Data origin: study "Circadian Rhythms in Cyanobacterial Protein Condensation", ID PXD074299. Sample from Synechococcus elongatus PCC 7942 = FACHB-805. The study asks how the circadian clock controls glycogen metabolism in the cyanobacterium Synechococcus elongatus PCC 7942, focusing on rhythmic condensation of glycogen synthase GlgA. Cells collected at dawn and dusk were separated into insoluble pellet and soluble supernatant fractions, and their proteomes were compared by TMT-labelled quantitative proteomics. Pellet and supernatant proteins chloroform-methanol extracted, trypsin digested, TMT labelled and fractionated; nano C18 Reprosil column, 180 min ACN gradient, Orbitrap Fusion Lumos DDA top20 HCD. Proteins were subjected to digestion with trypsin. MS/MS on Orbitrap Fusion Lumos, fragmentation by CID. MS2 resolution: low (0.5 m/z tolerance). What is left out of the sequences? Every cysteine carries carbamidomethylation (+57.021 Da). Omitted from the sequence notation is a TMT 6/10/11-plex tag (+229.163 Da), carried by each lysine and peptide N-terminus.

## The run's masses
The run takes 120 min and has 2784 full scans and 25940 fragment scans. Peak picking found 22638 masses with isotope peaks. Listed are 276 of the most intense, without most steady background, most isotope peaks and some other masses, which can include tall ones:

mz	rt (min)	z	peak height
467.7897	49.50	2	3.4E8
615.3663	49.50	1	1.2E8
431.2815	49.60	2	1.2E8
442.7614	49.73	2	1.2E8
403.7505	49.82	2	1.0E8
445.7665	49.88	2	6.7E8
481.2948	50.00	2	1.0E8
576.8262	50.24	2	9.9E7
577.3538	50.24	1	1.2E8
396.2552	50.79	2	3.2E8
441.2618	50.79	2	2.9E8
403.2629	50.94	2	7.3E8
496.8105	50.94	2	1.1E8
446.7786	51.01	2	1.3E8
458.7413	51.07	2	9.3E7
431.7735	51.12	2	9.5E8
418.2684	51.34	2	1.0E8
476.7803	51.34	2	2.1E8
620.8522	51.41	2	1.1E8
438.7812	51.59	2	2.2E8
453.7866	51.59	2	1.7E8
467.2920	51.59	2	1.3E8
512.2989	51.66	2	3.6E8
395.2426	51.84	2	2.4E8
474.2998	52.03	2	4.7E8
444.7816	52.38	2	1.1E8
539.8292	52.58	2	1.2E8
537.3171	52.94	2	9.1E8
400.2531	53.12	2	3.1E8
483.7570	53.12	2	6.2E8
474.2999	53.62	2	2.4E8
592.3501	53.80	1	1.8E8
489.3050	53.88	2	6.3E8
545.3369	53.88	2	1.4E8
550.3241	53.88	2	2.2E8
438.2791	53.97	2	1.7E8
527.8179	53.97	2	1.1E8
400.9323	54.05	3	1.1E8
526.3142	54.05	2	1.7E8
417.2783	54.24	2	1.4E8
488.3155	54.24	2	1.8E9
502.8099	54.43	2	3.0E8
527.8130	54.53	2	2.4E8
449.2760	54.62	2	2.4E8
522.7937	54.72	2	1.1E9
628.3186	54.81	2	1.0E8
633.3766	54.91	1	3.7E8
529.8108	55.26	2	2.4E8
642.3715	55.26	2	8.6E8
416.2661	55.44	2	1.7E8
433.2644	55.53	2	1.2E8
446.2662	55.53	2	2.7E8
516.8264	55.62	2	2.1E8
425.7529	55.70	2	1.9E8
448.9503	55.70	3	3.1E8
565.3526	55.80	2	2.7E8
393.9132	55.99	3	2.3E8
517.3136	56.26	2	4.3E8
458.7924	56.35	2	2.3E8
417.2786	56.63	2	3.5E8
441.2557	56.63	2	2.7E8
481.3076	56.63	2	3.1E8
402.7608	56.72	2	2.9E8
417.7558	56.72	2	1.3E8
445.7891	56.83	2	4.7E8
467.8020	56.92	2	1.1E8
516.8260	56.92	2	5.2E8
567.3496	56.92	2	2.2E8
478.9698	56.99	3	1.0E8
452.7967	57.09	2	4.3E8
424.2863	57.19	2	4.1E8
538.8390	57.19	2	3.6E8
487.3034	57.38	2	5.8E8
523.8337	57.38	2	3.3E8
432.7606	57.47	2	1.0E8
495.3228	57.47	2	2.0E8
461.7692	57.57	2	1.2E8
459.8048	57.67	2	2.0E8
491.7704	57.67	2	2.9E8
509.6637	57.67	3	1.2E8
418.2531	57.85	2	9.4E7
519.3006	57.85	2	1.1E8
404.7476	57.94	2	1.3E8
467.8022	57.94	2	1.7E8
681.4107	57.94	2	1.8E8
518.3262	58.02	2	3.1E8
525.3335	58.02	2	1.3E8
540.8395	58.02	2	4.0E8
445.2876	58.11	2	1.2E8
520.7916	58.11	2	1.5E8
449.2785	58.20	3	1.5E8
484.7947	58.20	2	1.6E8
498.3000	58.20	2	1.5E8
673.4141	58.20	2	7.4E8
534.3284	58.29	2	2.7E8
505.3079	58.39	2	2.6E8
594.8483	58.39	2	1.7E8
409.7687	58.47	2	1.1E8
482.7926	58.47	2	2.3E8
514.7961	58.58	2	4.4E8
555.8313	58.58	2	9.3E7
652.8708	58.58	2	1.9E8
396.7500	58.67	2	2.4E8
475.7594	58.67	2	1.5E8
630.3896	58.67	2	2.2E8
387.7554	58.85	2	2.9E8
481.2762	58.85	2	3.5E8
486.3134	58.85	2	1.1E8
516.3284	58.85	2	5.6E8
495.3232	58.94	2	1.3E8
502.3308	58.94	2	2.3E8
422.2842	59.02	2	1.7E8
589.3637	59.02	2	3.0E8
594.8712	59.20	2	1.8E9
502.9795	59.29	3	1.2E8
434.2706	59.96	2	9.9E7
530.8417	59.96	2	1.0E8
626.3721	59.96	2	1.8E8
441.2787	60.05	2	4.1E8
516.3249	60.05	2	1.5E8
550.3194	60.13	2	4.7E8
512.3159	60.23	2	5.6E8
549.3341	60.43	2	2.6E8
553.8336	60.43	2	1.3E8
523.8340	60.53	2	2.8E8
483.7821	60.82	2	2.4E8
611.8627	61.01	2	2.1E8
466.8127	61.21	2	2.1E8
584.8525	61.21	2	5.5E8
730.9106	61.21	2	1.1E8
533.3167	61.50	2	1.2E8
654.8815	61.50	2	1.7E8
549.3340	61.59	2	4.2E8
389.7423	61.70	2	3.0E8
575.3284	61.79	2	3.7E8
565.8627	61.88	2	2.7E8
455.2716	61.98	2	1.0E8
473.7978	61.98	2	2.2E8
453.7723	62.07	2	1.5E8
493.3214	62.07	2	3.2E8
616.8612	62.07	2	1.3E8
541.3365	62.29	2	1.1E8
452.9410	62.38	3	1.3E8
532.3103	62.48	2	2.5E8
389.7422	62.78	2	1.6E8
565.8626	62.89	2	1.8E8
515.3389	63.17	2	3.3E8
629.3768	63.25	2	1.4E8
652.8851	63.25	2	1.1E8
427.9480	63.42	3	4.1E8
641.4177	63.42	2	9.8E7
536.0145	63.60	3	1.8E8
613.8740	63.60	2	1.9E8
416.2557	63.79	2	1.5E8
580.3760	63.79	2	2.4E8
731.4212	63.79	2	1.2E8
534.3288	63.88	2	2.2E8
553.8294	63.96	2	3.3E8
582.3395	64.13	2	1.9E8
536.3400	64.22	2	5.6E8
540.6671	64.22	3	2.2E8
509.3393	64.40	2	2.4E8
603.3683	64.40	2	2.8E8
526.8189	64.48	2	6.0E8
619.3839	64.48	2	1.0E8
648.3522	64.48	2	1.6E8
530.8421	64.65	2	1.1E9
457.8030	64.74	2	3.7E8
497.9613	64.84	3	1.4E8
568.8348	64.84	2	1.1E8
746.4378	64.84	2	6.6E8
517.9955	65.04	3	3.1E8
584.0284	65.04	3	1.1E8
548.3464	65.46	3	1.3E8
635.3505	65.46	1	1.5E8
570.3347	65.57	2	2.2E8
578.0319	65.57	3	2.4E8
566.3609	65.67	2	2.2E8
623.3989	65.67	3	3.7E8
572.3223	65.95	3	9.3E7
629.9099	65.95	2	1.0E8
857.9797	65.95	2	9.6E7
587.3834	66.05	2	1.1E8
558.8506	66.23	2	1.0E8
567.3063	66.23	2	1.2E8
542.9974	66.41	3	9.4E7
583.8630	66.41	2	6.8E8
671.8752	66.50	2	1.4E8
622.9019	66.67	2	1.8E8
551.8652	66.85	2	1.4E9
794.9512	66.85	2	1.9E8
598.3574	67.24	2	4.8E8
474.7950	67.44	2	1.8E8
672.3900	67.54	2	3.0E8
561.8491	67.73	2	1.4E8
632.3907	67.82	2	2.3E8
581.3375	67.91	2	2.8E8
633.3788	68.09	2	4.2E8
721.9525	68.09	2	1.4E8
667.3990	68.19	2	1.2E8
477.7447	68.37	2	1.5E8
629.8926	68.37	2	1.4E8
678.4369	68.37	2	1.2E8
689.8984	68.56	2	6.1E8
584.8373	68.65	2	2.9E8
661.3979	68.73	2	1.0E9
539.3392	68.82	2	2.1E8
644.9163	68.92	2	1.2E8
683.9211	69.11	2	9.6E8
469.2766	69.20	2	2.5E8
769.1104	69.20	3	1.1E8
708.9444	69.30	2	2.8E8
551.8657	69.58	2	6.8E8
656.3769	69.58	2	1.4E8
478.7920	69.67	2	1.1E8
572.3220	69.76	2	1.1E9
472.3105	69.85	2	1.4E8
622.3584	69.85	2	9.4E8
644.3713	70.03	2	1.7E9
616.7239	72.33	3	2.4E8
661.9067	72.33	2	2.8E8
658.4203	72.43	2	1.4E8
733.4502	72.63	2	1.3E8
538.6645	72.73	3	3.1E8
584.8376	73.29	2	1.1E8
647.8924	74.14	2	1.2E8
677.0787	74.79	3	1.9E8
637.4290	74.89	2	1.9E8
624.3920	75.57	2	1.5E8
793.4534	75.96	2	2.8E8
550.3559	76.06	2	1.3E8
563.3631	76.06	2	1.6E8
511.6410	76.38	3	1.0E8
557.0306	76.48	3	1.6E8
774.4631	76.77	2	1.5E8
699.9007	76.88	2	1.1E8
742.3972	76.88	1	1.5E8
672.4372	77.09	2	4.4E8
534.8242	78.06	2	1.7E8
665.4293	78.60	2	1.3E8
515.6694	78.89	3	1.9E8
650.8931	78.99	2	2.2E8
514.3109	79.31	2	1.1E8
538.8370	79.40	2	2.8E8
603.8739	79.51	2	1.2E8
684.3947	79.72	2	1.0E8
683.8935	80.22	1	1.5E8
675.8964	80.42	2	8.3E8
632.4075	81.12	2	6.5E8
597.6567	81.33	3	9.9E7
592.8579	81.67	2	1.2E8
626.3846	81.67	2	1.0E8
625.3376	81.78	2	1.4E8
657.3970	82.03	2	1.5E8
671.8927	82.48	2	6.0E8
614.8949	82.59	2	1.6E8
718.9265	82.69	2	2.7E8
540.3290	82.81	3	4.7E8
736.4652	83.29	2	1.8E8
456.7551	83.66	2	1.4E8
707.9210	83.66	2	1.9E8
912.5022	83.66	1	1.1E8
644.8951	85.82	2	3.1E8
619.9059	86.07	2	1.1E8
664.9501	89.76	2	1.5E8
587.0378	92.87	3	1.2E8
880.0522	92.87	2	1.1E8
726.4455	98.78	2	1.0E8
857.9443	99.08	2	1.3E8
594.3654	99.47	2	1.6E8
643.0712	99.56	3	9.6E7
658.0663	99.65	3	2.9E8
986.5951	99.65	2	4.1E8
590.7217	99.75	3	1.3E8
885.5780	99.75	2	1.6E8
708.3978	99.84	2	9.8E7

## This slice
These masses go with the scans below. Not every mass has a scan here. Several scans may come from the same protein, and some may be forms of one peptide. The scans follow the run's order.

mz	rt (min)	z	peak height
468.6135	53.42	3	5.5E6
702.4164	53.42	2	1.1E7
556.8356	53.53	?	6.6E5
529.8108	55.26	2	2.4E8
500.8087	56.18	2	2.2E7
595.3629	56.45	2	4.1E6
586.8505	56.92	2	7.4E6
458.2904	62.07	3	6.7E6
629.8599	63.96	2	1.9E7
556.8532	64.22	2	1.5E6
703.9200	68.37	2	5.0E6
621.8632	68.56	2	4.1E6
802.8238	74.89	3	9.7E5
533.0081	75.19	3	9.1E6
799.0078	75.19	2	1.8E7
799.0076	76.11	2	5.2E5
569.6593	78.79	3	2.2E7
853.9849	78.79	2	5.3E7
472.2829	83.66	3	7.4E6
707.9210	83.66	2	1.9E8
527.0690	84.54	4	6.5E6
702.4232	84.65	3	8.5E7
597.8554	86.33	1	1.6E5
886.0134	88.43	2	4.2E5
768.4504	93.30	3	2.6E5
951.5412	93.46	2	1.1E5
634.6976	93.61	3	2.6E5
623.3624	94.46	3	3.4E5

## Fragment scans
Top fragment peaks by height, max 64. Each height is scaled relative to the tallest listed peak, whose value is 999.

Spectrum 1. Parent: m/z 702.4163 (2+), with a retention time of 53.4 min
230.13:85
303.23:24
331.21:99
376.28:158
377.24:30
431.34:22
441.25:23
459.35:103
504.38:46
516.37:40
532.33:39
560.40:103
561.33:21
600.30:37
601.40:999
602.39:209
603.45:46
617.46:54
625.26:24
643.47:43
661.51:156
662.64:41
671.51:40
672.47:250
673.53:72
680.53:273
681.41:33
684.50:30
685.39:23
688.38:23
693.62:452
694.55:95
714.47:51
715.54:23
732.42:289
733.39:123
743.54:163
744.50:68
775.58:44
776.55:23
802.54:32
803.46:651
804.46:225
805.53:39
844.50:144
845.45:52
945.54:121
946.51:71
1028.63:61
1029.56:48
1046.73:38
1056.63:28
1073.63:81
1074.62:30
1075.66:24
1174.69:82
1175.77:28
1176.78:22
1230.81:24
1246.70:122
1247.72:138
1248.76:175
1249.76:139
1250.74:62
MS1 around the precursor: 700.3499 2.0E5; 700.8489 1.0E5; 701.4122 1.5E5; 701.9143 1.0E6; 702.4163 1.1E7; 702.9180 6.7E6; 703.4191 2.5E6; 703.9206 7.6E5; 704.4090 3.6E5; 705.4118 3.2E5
Assignment: TQTTAAPQK
Estimated confidence: firm
Lower-ranked matches: none close
Matched peaks: {"601.40": "y3", "803.46": "b6", "693.62": "prec-H2O++", "732.42": "b5", "672.47": "y4", "804.46": "b6 isotope", "602.39": "y3 isotope", "743.54": "y5", "376.28": "y1", "661.51": "b4", "844.50": "y6", "733.39": "b5 isotope", "945.54": "y7", "459.35": "b2", "560.40": "b3", "331.21": "b1", "1073.63": "y8", "673.53": "y4 isotope", "946.51": "y7 isotope", "744.50": "y5 isotope", "1028.63": "b8", "845.45": "y6 isotope", "714.47": "b5-H2O", "1029.56": "b8 isotope", "504.38": "y2", "643.47": "b4-H2O", "662.64": "b4 isotope", "532.33": "a3", "377.24": "y1 isotope", "1074.62": "y8 isotope", "1056.63": "y8-NH3", "303.23": "a1", "441.25": "b2-H2O", "431.34": "a2", "561.33": "b3 isotope"}

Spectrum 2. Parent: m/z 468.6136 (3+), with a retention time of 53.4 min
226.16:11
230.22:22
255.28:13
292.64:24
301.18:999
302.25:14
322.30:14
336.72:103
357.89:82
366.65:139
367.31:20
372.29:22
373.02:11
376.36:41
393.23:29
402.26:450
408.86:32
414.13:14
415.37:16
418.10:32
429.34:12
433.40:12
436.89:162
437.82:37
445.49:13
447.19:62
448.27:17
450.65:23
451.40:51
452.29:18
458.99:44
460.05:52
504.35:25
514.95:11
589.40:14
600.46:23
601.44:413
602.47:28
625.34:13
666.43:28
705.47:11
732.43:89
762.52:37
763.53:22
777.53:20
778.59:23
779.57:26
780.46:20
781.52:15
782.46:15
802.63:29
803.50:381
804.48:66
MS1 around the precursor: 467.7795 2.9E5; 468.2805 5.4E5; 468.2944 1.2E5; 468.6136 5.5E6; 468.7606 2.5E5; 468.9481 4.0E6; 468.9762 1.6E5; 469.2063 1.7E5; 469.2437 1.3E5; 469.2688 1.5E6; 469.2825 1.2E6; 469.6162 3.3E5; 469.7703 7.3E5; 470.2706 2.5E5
The same neutral mass as scan 1, at another charge and at about the same time. The peaks in common include that scan's b5, b6, y1, y2 and y3.
Assignment: TQTTAAPQK
Estimated confidence: firm
Lower-ranked matches: none close
Matched peaks: {"301.18": "y3++", "402.26": "b6++", "601.44": "y3", "803.50": "b6", "366.65": "b5++", "336.72": "y4++", "732.43": "b5", "357.89": "b5-H2O++", "804.48": "b6 isotope", "376.36": "y1", "393.23": "b6-H2O++", "602.47": "y3 isotope", "504.35": "y2", "372.29": "y5++"}

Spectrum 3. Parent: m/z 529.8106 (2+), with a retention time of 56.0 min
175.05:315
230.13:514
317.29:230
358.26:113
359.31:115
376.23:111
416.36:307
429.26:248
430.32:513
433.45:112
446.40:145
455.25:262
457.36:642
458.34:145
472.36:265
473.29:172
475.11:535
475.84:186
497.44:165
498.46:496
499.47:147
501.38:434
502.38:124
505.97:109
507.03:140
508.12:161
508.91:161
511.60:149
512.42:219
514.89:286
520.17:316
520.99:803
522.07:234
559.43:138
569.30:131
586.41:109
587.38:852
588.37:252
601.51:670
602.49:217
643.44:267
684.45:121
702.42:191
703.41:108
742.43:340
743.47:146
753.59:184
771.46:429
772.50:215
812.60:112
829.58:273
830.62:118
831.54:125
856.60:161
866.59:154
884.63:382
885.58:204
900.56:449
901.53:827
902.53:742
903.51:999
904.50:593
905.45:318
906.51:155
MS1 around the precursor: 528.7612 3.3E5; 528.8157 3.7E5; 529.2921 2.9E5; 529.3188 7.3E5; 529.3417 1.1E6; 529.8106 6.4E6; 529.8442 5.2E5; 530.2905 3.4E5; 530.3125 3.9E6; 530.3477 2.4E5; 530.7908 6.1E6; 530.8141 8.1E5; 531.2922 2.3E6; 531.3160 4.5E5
Assignment: SVGNPSIR
Estimated confidence: firm
Lower-ranked matches: none close
Matched peaks: {"587.38": "b4", "520.99": "prec-H2O++", "771.46": "b6", "884.63": "b7", "742.43": "y7", "175.05": "y1", "416.36": "b2", "643.44": "y6", "472.36": "y4", "455.25": "b3-H2O or y4-NH3", "588.37": "b4 isotope", "317.29": "b1", "772.50": "b6 isotope", "885.58": "b7 isotope", "856.60": "a7", "866.59": "b7-H2O", "743.47": "y7 isotope", "559.43": "a4", "569.30": "b4-H2O or y5-NH3", "684.45": "b5", "358.26": "y3-NH3", "586.41": "y5"}

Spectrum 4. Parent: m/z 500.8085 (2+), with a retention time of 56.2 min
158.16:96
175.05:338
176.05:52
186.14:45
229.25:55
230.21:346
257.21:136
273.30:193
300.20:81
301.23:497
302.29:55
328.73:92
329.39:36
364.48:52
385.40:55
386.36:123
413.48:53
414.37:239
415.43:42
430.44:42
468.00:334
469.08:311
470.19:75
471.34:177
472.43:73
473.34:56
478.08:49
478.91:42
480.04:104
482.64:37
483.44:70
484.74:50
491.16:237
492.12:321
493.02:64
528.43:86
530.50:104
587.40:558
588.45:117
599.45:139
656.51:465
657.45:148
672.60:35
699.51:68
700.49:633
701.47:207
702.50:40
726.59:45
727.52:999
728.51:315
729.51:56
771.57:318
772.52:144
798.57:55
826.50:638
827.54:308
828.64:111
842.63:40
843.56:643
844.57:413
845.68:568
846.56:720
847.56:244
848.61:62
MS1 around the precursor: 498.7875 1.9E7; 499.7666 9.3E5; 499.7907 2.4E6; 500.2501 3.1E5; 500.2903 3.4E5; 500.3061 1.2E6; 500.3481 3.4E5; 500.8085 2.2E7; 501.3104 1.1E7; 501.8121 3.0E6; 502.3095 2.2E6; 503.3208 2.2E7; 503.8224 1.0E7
Assignment: ALGGAGAVR
Estimated confidence: firm
Lower-ranked matches: none close
Matched peaks: {"727.52": "b7", "826.50": "b8", "700.49": "y8", "587.40": "y7", "301.23": "b1", "656.51": "b6", "175.05": "y1", "492.12": "prec-H2O++", "728.51": "b7 isotope", "827.54": "b8 isotope", "414.37": "b2", "701.47": "y8 isotope", "273.30": "a1", "471.34": "b3", "657.45": "b6 isotope", "599.45": "b5", "257.21": "y2-NH3", "386.36": "a2", "588.45": "y7 isotope", "530.50": "y6", "158.16": "y1-NH3", "528.43": "b4", "472.43": "b3 isotope", "699.51": "a7", "798.57": "a8", "415.43": "b2 isotope"}

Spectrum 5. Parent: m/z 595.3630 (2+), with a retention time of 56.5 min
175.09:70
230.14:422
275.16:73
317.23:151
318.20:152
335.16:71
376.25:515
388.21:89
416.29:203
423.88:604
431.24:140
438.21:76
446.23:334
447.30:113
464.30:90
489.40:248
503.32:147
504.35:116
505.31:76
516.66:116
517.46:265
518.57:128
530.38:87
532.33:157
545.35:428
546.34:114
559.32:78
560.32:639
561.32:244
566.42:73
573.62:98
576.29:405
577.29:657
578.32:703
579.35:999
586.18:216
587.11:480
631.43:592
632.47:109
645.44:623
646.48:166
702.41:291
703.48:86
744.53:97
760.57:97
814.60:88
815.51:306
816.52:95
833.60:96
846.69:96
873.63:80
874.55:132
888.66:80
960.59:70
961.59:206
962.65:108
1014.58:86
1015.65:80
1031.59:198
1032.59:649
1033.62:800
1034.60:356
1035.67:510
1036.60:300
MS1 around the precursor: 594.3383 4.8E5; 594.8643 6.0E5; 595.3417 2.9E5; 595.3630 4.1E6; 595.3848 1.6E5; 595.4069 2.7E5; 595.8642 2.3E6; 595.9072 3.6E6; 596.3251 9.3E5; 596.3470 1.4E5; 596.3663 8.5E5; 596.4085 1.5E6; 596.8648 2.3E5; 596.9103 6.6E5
Assignment: SEVPTAK
Estimated confidence: good
Lower-ranked matches: none close
Matched peaks: {"645.44": "y4", "376.25": "y1", "545.35": "b3", "446.23": "b2", "517.46": "a3", "586.18": "prec-H2O++", "646.48": "y4 isotope", "317.23": "b1", "546.34": "b3 isotope", "744.53": "y5", "814.60": "b6", "530.38": "y3-H2O", "873.63": "y6"}

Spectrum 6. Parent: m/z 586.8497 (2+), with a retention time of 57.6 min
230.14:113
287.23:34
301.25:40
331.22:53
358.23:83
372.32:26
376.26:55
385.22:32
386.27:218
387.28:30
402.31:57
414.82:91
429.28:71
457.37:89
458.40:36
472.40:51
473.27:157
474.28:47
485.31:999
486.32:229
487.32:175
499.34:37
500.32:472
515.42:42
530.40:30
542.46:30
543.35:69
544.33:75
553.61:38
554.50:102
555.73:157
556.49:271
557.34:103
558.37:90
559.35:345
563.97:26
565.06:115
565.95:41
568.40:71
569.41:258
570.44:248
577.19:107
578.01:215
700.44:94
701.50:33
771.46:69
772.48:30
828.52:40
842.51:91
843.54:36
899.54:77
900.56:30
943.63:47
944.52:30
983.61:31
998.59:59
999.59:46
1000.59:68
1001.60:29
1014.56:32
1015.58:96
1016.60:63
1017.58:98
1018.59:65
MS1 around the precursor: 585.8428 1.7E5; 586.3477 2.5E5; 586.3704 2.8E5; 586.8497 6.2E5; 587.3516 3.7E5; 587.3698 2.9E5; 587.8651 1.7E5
Relative to scan 4, the neutral mass is about 172.08 Da heavier. The peaks in common include that scan's y6. Shifted by that mass: that scan's b6 to 828.52 (b8 here), b7 to 899.54 (b9 here), b8 to 998.59 (b10 here).
Assignment: TAALGGAGAVR
Estimated confidence: firm
Lower-ranked matches: none close
Matched peaks: {"569.41": "b4-NH3 or y7-H2O", "386.27": "y9++", "578.01": "prec-H2O++", "473.27": "b3 or y5", "700.44": "y8 or b6", "842.51": "y10", "899.54": "b9", "568.40": "b4-H2O", "998.59": "b10", "331.22": "b1", "999.59": "b10 isotope", "828.52": "b8", "843.54": "y10 isotope", "900.56": "b9 isotope", "530.40": "y6"}

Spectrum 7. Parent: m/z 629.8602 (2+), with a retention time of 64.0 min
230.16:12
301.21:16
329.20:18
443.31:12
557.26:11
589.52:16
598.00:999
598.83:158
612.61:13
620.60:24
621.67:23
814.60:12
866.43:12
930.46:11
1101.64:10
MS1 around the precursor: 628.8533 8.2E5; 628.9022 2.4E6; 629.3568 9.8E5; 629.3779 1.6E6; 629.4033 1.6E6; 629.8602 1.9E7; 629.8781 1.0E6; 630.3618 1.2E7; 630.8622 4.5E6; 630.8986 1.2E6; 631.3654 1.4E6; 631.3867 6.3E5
Assignment: VM[Oxidation]ILGGGPNR
Estimated confidence: good
Lower-ranked matches: none close
Matched peaks: {"620.60": "prec-H2O++", "329.20": "b1", "301.21": "a1", "443.31": "y4"}

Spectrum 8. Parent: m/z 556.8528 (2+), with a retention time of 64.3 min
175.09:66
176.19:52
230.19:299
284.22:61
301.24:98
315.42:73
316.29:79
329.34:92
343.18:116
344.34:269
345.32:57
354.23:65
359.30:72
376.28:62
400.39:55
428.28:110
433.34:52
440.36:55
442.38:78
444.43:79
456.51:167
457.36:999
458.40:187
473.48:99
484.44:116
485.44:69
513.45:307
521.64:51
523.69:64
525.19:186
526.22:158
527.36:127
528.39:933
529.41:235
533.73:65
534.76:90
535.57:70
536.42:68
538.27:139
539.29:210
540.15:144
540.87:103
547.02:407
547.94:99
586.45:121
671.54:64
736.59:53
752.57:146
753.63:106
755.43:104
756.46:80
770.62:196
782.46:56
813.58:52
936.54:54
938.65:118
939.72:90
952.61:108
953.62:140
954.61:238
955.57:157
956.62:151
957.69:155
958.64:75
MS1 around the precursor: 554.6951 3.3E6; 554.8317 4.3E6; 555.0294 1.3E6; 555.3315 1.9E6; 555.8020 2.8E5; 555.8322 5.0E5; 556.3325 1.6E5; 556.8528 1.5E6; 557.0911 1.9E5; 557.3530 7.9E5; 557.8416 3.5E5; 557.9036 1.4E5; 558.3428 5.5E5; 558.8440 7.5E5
Assignment: LLAPQVSR
Estimated confidence: fair
Lower-ranked matches: none close
Matched peaks: {"344.34": "y3-NH3", "770.62": "y7", "456.51": "b2", "752.57": "b5", "586.45": "y5", "938.65": "b7", "343.18": "b1 or y3-H2O", "428.28": "a2", "329.34": "y6++", "939.72": "b7 isotope", "315.42": "a1", "175.09": "y1"}

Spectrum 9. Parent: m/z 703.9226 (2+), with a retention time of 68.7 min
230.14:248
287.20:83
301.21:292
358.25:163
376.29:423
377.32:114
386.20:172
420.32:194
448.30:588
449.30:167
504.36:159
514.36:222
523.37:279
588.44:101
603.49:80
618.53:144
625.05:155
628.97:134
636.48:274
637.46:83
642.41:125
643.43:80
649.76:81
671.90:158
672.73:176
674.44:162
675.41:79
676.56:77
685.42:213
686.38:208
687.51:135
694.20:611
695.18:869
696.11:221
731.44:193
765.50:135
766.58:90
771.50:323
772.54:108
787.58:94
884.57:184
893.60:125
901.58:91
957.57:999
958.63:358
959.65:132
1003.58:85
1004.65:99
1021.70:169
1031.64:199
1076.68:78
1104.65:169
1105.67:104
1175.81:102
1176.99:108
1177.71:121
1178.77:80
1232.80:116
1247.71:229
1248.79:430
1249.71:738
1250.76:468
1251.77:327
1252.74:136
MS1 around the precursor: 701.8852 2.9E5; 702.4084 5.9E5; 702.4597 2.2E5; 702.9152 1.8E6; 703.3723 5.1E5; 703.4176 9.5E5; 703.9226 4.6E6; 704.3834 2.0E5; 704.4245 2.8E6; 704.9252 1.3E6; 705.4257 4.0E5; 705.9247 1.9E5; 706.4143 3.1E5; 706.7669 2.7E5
Assignment: GVQQELFK
Estimated confidence: firm
Lower-ranked matches: none close
Matched peaks: {"695.18": "prec-H2O++", "376.29": "y1", "771.50": "b5", "523.37": "y2", "636.48": "y3", "514.36": "b3", "1031.64": "b7", "884.57": "b6", "386.20": "b2", "1021.70": "y6", "358.25": "a2 or y1-H2O", "618.53": "y3-H2O", "765.50": "y4", "893.60": "y5", "642.41": "b4", "377.32": "y1 isotope", "772.54": "b5 isotope", "1004.65": "y6-NH3", "1003.58": "y6-H2O or a7", "637.46": "y3 isotope", "287.20": "b1"}

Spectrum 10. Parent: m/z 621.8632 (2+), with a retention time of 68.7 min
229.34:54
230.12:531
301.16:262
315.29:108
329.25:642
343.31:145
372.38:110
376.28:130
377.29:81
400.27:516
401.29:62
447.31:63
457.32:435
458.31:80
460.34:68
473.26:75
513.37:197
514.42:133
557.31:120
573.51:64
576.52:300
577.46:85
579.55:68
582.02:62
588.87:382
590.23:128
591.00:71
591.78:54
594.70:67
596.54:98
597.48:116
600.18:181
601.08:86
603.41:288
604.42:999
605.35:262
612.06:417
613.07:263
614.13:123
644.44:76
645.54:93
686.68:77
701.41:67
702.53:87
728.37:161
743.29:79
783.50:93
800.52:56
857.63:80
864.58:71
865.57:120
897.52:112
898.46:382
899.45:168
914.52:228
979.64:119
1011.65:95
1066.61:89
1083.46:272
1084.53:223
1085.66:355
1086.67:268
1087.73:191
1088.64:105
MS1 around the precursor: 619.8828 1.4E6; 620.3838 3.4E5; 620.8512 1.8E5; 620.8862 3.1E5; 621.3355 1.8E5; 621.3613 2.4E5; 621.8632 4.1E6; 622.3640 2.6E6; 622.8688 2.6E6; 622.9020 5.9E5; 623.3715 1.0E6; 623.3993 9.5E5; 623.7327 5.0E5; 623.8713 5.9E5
Assignment: VMILGGGPNR
Estimated confidence: firm
Lower-ranked matches: none close
Matched peaks: {"329.25": "b1", "301.16": "a1", "914.52": "y9", "557.31": "y6", "897.52": "y9-NH3", "783.50": "y8", "857.63": "b7", "743.29": "b5", "686.68": "b4", "460.34": "b2", "573.51": "b3", "800.52": "b6"}

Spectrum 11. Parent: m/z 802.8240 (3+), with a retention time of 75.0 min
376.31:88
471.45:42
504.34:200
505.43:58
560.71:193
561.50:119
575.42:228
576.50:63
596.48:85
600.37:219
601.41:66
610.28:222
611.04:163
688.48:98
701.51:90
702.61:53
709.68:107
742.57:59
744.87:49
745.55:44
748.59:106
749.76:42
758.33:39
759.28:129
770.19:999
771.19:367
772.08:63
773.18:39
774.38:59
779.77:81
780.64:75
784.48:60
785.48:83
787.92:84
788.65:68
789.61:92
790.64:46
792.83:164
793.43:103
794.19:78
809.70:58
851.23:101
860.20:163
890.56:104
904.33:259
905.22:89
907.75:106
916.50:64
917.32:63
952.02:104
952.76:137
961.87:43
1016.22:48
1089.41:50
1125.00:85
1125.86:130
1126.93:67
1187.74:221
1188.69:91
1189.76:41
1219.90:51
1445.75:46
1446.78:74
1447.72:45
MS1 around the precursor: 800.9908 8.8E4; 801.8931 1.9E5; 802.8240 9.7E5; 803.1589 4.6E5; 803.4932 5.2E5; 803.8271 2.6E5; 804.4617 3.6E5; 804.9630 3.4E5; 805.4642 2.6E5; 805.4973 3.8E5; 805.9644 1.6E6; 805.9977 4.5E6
Assignment: AALDYKVPTVTTIAGAK
Estimated confidence: firm
Lower-ranked matches: none close
Matched peaks: {"904.33": "y13++", "575.42": "y4", "610.28": "b7++", "1187.74": "y10", "600.37": "b4", "504.34": "y3", "560.71": "b6++", "860.20": "b12++", "759.28": "b10++", "709.68": "b9++", "907.75": "b13-H2O++", "890.56": "y7", "952.02": "b14++", "851.23": "b12-H2O++", "688.48": "y5", "789.61": "y6", "1188.69": "y10 isotope", "376.31": "y1", "601.41": "b4 isotope", "916.50": "b13++", "576.50": "y4 isotope", "505.43": "y3 isotope", "809.70": "b11++", "1219.90": "b7", "1016.22": "b16++", "790.64": "y6 isotope", "961.87": "y14++"}

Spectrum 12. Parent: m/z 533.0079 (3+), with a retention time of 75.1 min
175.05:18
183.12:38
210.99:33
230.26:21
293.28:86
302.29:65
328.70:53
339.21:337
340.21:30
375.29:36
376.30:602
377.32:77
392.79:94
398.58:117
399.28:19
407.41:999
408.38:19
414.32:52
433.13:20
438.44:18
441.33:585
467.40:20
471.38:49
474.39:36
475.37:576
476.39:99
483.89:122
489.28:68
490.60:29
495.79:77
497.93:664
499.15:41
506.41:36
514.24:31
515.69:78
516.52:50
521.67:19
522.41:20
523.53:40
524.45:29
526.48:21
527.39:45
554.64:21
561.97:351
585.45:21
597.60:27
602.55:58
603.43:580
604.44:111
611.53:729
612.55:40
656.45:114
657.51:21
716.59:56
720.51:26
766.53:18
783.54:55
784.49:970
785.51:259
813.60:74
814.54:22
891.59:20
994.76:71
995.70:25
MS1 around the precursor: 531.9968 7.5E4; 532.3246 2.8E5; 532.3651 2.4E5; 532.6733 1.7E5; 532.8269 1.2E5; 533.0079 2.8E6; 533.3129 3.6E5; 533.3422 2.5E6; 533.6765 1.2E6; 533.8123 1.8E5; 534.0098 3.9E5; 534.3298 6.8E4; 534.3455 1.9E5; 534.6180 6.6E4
Assignment: ALLEQPLQVK
Estimated confidence: firm
Lower-ranked matches: none close
Matched peaks: {"407.41": "y5++", "784.49": "b5", "611.53": "b9++", "497.93": "b7++", "376.30": "y1", "441.33": "b6++", "603.43": "y3", "475.37": "y2", "561.97": "b8++", "785.51": "b5 isotope", "656.45": "b4", "604.44": "y3 isotope", "476.39": "y2 isotope", "392.79": "b5++", "377.32": "y1 isotope", "813.60": "y5", "994.76": "b7", "302.29": "y3++", "716.59": "y4", "414.32": "b2", "471.38": "y6++", "527.39": "b3", "995.70": "b7 isotope", "814.54": "y5 isotope", "657.51": "b4 isotope", "585.45": "y3-H2O"}

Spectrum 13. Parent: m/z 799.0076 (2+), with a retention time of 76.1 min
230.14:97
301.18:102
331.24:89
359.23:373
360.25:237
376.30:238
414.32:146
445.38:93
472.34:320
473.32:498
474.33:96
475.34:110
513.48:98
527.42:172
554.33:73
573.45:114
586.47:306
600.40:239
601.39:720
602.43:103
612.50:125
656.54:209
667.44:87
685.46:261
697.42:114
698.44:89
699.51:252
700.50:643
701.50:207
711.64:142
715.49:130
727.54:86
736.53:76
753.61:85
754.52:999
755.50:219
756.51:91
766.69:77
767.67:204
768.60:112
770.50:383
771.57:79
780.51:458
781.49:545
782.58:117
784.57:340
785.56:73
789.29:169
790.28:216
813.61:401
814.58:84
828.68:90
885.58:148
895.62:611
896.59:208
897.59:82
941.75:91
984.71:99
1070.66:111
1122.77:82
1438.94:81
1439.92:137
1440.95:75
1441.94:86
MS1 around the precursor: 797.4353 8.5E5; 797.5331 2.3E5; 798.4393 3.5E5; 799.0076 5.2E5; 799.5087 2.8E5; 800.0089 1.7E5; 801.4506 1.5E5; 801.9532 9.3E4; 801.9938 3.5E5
Same neutral mass as scan 12, in a different charge state. Shared peaks include that scan's b2, b3, b4, b5, y1, y2 and y5.
Assignment: ALLEQPLQVK
Estimated confidence: firm
Lower-ranked matches: none close
Matched peaks: {"813.61": "y5", "784.57": "b5", "586.47": "y3-NH3", "699.51": "y4-NH3", "376.30": "y1", "790.28": "prec-H2O++", "656.54": "b4", "527.42": "b3", "414.32": "b2", "1070.66": "y7", "475.34": "y2", "301.18": "b1", "941.75": "y6", "814.58": "y5 isotope", "1122.77": "b8", "766.69": "b5-H2O", "785.56": "b5 isotope"}

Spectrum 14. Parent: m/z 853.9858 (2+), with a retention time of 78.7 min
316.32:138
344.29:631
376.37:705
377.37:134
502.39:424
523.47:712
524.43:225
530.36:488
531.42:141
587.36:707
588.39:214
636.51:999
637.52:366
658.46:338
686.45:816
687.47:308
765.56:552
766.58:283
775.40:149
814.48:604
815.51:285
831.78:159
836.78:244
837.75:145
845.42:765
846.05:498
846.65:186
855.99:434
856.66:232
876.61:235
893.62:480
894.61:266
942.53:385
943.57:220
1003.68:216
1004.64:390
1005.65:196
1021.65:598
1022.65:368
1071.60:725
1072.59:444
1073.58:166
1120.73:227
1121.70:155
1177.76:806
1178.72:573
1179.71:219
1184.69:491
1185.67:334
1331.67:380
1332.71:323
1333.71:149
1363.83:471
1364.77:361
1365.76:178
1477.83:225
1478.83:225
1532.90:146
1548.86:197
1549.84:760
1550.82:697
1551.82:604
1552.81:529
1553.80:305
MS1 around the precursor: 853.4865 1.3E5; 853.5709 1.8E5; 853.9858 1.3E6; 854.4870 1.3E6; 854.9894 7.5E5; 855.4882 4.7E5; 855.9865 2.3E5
Relative to scan 9, the neutral mass is about 300.13 Da heavier. The peaks in common include scan 9's y1, y2, y3, y4, y5 and y6. Moved by the same mass: that scan's b1 to 587.36 (b3 here), b2 to 686.45 (b4 here), b3 to 814.48 (b5 here), b4 to 942.53 (b6 here), b5 to 1071.60 (b7 here).
Assignment: NWGVQQELFK
Estimated confidence: firm
Lower-ranked matches: none close
Matched peaks: {"636.51": "y3", "686.45": "b4", "1177.76": "y8", "845.42": "prec-H2O++", "1071.60": "b7", "523.47": "y2", "587.36": "b3", "376.37": "y1", "344.29": "b1", "814.48": "b5", "1021.65": "y6", "1178.72": "y8 isotope", "765.56": "y4", "1184.69": "b8", "530.36": "b2", "893.62": "y5", "1363.83": "y9", "1072.59": "b7 isotope", "502.39": "a2", "942.53": "b6", "1331.67": "b9", "1022.65": "y6 isotope", "637.52": "y3 isotope", "1364.77": "y9 isotope", "658.46": "a4", "1185.67": "b8 isotope", "1332.71": "b9 isotope", "687.47": "b4 isotope", "815.51": "b5 isotope", "766.58": "y4 isotope", "894.61": "y5 isotope", "876.61": "y5-NH3", "1120.73": "y7", "524.43": "y2 isotope", "943.57": "b6 isotope", "1003.68": "y6-H2O", "588.39": "b3 isotope", "1121.70": "y7 isotope", "531.42": "b2 isotope", "316.32": "a1", "377.37": "y1 isotope"}

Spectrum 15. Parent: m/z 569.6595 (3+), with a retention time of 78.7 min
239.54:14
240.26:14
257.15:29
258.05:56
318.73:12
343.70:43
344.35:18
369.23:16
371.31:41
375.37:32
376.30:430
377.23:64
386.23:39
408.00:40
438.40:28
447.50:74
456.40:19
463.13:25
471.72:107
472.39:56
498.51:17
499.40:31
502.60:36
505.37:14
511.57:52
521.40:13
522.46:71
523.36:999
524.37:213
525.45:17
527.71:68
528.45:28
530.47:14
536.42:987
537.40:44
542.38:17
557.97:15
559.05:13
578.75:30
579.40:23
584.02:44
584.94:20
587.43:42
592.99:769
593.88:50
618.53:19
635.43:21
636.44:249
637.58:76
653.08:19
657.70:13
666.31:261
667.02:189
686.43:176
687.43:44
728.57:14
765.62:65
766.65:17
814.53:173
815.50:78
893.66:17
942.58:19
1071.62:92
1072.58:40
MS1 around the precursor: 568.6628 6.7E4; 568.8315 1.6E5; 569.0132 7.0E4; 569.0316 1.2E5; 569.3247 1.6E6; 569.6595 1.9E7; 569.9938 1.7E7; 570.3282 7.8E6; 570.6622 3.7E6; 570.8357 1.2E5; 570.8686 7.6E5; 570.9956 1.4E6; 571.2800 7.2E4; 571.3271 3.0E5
Same neutral mass as scan 14, at another charge and at about the same time. Recurring here: scan 14's b4, b5, b6, b7, y1, y2, y3 and y4.
Assignment: NWGVQQELFK
Estimated confidence: firm
Lower-ranked matches: none close
Matched peaks: {"523.36": "y2", "536.42": "b7++", "592.99": "b8++", "376.30": "y1", "666.31": "b9++", "636.44": "y3", "524.37": "y2 isotope", "686.43": "b4", "814.53": "b5", "471.72": "b6++", "1071.62": "b7", "815.50": "b5 isotope", "637.58": "y3 isotope", "447.50": "y5++", "765.62": "y4", "377.23": "y1 isotope", "511.57": "y6++", "584.02": "b8-H2O++", "687.43": "b4 isotope", "587.43": "b3", "408.00": "b5++", "1072.58": "b7 isotope", "438.40": "y5-H2O++", "942.58": "b6", "766.65": "y4 isotope"}

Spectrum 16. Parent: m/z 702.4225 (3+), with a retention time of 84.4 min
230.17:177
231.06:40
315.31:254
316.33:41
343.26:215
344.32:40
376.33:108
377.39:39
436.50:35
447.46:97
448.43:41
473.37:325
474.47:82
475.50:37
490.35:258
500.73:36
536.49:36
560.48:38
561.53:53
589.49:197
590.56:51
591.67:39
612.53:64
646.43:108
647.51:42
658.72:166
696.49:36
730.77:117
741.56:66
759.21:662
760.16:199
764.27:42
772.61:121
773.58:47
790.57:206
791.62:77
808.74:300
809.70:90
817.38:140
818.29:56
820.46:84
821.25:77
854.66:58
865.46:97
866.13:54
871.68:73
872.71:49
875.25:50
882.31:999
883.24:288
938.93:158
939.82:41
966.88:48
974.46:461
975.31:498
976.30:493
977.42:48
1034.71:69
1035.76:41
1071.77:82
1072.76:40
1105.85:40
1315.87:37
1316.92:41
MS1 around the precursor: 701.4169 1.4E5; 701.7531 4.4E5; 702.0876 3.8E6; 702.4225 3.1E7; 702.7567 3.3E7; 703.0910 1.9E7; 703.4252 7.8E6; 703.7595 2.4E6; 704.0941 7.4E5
Assignment: IFVGGSPLAYIERPK
Estimated confidence: firm
Lower-ranked matches: none close
Matched peaks: {"882.31": "y14++", "759.21": "y12++", "473.37": "y2", "808.74": "y13++", "490.35": "b2", "315.31": "a1 or y3++", "343.26": "b1", "790.57": "b6", "589.49": "b3", "658.72": "y9++", "817.38": "b13++", "730.77": "y11++", "646.43": "b4", "376.33": "y1", "865.46": "b14++", "474.47": "y2 isotope", "1071.77": "b9", "791.62": "b6 isotope", "871.68": "y5", "1034.71": "y6", "741.56": "y4-NH3", "612.53": "y3-NH3", "854.66": "y5-NH3", "561.53": "a3", "590.56": "b3 isotope", "872.71": "y5 isotope", "647.51": "b4 isotope", "1035.76": "y6 isotope", "1072.76": "b9 isotope", "377.39": "y1 isotope", "1315.87": "y9", "536.49": "b9++", "436.50": "y5++"}

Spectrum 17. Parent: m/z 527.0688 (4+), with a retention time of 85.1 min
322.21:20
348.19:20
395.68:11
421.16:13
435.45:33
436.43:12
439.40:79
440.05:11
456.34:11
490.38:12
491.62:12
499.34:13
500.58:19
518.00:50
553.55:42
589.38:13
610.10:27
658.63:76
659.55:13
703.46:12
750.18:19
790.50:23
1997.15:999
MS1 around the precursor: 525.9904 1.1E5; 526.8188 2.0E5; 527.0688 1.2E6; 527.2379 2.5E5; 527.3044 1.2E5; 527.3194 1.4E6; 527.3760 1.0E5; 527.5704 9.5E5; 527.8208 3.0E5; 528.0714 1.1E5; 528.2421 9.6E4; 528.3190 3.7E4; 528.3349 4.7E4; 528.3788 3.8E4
Same neutral mass as scan 16, in a different charge state. The peaks in common include that scan's b2, b3, b6 and y9++.
Assignment: IFVGGSPLAYIERPK
Estimated confidence: firm
Lower-ranked matches: none close
Matched peaks: {"439.40": "y9+++", "658.63": "y9++", "518.00": "y6++", "553.55": "y7++", "435.45": "b7-H2O++", "610.10": "y8++", "790.50": "b6", "589.38": "b3", "490.38": "b2", "703.46": "b5"}

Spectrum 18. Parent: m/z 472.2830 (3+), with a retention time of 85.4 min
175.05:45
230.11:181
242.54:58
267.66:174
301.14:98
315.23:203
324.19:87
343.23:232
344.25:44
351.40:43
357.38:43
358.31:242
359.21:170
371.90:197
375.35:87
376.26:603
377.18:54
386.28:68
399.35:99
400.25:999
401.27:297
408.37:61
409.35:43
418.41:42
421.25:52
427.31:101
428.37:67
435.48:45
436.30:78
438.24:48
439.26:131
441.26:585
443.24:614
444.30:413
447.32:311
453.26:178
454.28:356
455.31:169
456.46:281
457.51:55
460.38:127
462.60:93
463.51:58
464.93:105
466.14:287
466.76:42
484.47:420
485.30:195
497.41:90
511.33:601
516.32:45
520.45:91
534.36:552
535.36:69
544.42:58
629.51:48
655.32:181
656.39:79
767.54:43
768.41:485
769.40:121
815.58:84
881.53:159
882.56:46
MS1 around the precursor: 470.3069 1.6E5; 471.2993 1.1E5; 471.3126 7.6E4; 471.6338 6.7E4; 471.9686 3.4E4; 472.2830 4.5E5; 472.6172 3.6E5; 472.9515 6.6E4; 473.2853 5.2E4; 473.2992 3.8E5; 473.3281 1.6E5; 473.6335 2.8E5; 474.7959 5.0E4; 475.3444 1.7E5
Assignment: YFDLLSAK
Estimated confidence: firm
Lower-ranked matches: none close
Matched peaks: {"376.26": "y1", "511.33": "b7-H2O++ or y7++", "441.26": "b5++", "534.36": "y3", "768.41": "b4", "484.47": "b6++", "447.32": "y2", "358.31": "y1-H2O", "315.23": "y4-H2O++", "371.90": "y5-H2O++", "655.32": "b3", "267.66": "y3++", "881.53": "b5", "769.40": "b4 isotope", "520.45": "b7++", "324.19": "y4++", "656.39": "b3 isotope", "535.36": "y3 isotope", "377.18": "y1 isotope", "438.24": "y6++", "882.56": "b5 isotope", "516.32": "y3-H2O"}

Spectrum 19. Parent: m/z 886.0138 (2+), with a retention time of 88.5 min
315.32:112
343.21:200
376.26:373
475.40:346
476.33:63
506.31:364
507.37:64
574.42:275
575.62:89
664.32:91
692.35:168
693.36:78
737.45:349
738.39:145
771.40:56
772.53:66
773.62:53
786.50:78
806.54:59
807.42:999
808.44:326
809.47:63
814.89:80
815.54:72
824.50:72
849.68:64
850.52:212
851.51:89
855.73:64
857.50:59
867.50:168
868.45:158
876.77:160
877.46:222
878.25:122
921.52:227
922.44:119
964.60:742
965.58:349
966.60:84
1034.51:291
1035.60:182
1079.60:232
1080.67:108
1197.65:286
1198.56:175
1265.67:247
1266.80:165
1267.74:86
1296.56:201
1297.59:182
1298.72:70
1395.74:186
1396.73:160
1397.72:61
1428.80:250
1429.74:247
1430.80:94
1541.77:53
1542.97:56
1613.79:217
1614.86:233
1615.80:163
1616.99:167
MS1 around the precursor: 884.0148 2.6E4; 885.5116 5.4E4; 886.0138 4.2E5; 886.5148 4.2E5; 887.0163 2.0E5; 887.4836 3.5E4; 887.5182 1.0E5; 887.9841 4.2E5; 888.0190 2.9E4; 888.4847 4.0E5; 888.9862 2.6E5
Assignment: LYWN[Deamidated]NLYVVK
Estimated confidence: fair
Lower-ranked matches: LYWNN[Deamidated]LYVVK [speculative]
Matched peaks (first sequence): {"807.42": "b4", "964.60": "y6", "376.26": "y1", "506.31": "b2", "965.58": "y6 isotope", "737.45": "y4", "475.40": "y2", "808.44": "b4 isotope", "1034.51": "b6", "1197.65": "b7", "574.42": "y3", "1428.80": "y9", "1429.74": "y9 isotope", "1265.67": "y8", "1079.60": "y7", "921.52": "b5", "850.52": "y5", "1296.56": "b8", "343.21": "b1", "1395.74": "b9", "1035.60": "b6 isotope", "1297.59": "b8 isotope", "1198.56": "b7 isotope", "692.35": "b3", "1266.80": "y8 isotope", "1396.73": "b9 isotope", "738.39": "y4 isotope", "922.44": "b5 isotope", "315.32": "a1", "1080.67": "y7 isotope", "664.32": "a3", "851.51": "y5 isotope", "575.62": "y3 isotope", "693.36": "b3 isotope", "507.37": "b2 isotope", "476.33": "y2 isotope"}

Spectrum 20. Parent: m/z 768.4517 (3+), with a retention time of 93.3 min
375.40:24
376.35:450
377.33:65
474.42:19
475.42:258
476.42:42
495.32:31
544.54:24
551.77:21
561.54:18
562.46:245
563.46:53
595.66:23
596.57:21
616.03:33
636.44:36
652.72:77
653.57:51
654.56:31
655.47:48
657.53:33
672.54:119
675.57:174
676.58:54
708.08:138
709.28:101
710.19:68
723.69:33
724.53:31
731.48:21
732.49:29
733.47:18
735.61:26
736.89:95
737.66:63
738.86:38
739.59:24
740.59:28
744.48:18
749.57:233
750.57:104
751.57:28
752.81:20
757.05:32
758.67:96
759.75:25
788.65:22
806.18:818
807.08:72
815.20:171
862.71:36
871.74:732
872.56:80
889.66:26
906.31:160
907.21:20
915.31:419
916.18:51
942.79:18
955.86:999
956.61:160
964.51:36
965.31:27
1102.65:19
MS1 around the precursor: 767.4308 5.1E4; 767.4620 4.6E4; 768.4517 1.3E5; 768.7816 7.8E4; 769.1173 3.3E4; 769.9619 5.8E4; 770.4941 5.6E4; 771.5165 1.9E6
Assignment: DYQPANAIQLATLLSVK
Estimated confidence: firm
Lower-ranked matches: none close
Matched peaks: {"955.86": "b16-H2O++", "806.18": "b13-H2O++", "871.74": "b14++", "376.35": "y1", "915.31": "b15++", "475.42": "y2", "562.46": "y3", "749.57": "b12-H2O++", "675.57": "y4", "815.20": "b13++", "906.31": "b15-H2O++", "708.08": "b11++", "672.54": "b10++", "758.67": "b12++", "377.33": "y1 isotope", "676.58": "y4 isotope", "563.46": "y3 isotope", "476.42": "y2 isotope", "636.44": "b3", "616.03": "b9++", "657.53": "y4-H2O", "889.66": "y6", "788.65": "y5", "1102.65": "b8"}

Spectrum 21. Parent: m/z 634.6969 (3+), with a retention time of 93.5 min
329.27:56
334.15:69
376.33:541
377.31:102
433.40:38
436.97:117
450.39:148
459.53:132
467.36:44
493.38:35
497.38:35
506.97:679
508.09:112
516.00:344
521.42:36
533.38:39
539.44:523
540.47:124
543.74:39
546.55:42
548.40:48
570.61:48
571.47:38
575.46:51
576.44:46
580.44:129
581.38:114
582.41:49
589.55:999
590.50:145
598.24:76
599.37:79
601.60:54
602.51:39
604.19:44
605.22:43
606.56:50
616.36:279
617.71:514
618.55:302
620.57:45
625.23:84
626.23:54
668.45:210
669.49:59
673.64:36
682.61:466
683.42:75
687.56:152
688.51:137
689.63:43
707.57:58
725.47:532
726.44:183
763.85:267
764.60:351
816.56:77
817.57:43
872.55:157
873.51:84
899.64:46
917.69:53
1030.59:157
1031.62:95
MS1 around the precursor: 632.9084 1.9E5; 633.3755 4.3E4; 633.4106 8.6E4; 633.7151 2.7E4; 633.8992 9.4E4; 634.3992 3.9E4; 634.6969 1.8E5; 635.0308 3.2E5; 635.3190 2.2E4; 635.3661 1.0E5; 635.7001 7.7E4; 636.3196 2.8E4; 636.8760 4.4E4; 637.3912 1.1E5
Assignment: VP[Oxidation]QFVTLFGEYK
Estimated confidence: fair
Lower-ranked matches: none close
Matched peaks: {"589.55": "b8++", "506.97": "b7-H2O++", "376.33": "y1", "725.47": "y4", "539.44": "y2", "617.71": "b9++", "682.61": "b10++", "516.00": "b7++", "763.85": "b11++", "668.45": "y3", "726.44": "y4 isotope", "872.55": "y5", "1030.59": "b7", "450.39": "b6-H2O++", "459.53": "b6++", "580.44": "b8-H2O++", "540.47": "y2 isotope", "436.97": "y5++", "377.31": "y1 isotope", "1031.62": "b7 isotope", "873.51": "y5 isotope", "816.56": "b5", "669.49": "y3 isotope", "329.27": "b1", "917.69": "b6", "817.57": "b5 isotope", "521.42": "y2-H2O", "493.38": "y6++"}

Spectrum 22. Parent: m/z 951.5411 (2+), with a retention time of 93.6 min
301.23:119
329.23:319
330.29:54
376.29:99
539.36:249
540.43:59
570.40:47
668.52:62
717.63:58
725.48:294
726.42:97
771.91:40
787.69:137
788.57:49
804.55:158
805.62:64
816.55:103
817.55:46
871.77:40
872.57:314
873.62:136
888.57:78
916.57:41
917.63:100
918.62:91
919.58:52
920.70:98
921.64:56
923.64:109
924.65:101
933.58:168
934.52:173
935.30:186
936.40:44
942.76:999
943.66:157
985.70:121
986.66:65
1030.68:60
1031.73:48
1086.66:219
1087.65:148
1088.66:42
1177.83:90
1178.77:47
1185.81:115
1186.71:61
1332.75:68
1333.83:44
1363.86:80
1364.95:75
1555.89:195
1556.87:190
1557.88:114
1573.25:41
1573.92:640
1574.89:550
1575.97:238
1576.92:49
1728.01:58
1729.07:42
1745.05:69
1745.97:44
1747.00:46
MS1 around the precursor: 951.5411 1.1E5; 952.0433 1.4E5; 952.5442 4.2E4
Assignment: VP[Oxidation]QFVTLFGEYK
Estimated confidence: fair
Lower-ranked matches: none close
Matched peaks: {"942.76": "prec-H2O++", "1573.92": "y11", "1574.89": "y11 isotope", "329.23": "b1", "872.57": "y5", "725.48": "y4", "539.36": "y2", "1086.66": "y7", "1555.89": "y11-H2O", "1087.65": "y7 isotope", "787.69": "y11++", "873.62": "y5 isotope", "985.70": "y6", "301.23": "a1", "1185.81": "y8", "816.55": "b5", "917.63": "b6", "376.29": "y1", "726.42": "y4 isotope", "1177.83": "b8", "1363.86": "b10", "1364.95": "b10 isotope", "1332.75": "y9", "986.66": "y6 isotope", "668.52": "y3", "1186.71": "y8 isotope", "1030.68": "b7", "540.43": "y2 isotope", "717.63": "b4", "1031.73": "b7 isotope", "570.40": "b3", "1178.77": "b8 isotope", "817.55": "b5 isotope", "1333.83": "y9 isotope"}

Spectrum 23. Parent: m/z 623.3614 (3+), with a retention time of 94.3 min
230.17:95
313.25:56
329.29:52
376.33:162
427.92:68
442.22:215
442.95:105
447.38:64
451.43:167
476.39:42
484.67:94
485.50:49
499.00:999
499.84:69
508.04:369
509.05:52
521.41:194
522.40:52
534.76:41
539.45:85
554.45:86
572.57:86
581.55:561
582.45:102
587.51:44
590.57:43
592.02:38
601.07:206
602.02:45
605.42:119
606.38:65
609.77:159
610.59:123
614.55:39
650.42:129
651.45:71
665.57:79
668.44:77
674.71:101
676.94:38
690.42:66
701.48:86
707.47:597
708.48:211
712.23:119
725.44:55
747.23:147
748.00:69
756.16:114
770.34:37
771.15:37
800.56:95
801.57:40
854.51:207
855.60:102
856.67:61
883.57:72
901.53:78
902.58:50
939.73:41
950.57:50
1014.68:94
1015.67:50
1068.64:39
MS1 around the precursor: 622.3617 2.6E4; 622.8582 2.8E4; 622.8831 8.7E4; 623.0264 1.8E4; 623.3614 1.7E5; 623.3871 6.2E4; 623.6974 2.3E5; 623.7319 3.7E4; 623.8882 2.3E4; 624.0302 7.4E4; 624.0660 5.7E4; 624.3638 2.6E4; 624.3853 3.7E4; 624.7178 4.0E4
Assignment: unknown

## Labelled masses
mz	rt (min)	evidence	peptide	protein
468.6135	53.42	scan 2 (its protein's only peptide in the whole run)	TQTTAAPQK	HesB/YadR/YfhF (Q31PT0) (rests on one peptide)
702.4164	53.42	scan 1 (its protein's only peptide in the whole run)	TQTTAAPQK	HesB/YadR/YfhF (Q31PT0) (rests on one peptide)
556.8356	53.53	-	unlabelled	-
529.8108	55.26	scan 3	SVGNPSIR	apcE
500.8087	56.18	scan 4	ALGGAGAVR	apcE
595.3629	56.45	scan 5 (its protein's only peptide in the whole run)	SEVPTAK	VanY D-Ala-D-Ala carboxypeptidase. Metallo peptidase. MEROPS family M15B (Q31ML7) (rests on one peptide)
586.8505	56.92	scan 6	TAALGGAGAVR	apcE
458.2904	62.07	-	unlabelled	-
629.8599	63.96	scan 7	VM[Oxidation]ILGGGPNR	carB
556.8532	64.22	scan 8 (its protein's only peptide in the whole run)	LLAPQVSR (uncertain)	ldpA, if the peptide is right (rests on one peptide)
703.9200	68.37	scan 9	GVQQELFK	apcE
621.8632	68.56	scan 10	VMILGGGPNR	carB
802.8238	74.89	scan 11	AALDYKVPTVTTIAGAK	carB
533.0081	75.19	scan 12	ALLEQPLQVK	carB
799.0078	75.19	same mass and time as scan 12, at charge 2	ALLEQPLQVK	carB
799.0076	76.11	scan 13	ALLEQPLQVK	carB
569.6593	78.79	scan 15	NWGVQQELFK	apcE
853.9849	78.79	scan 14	NWGVQQELFK	apcE
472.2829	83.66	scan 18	YFDLLSAK	apcE
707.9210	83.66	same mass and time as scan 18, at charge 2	YFDLLSAK	apcE
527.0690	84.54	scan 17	IFVGGSPLAYIERPK	apcE
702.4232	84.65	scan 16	IFVGGSPLAYIERPK	apcE
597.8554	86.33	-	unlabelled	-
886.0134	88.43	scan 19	LYWN[Deamidated]NLYVVK (site uncertain)	apcE
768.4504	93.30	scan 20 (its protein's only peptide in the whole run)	DYQPANAIQLATLLSVK	bioB (rests on one peptide)
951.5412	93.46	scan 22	VP[Oxidation]QFVTLFGEYK (uncertain)	apcE, if the peptide is right
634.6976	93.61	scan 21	VP[Oxidation]QFVTLFGEYK (uncertain)	apcE, if the peptide is right
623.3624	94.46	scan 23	unlabelled	-

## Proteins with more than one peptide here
- Scans 3, 4, 6, 9, 14, 15, 16, 17, 18 and 19: 8 peptides of Phycobiliprotein ApcE (apcE, P28035). These scans cover residues 75-89, 127-137, 370-377, 416-425, 532-539 and 597-606 of its 705 residues. Scans 21 and 22 may belong here too.
- Scans 7, 10, 11, 12 and 13: 3 peptides of Carbamoyl phosphate synthase large chain (carB, Q31QC6). These scans cover residues 575-584, 1055-1071 and 1079-1088 of its 1097 residues.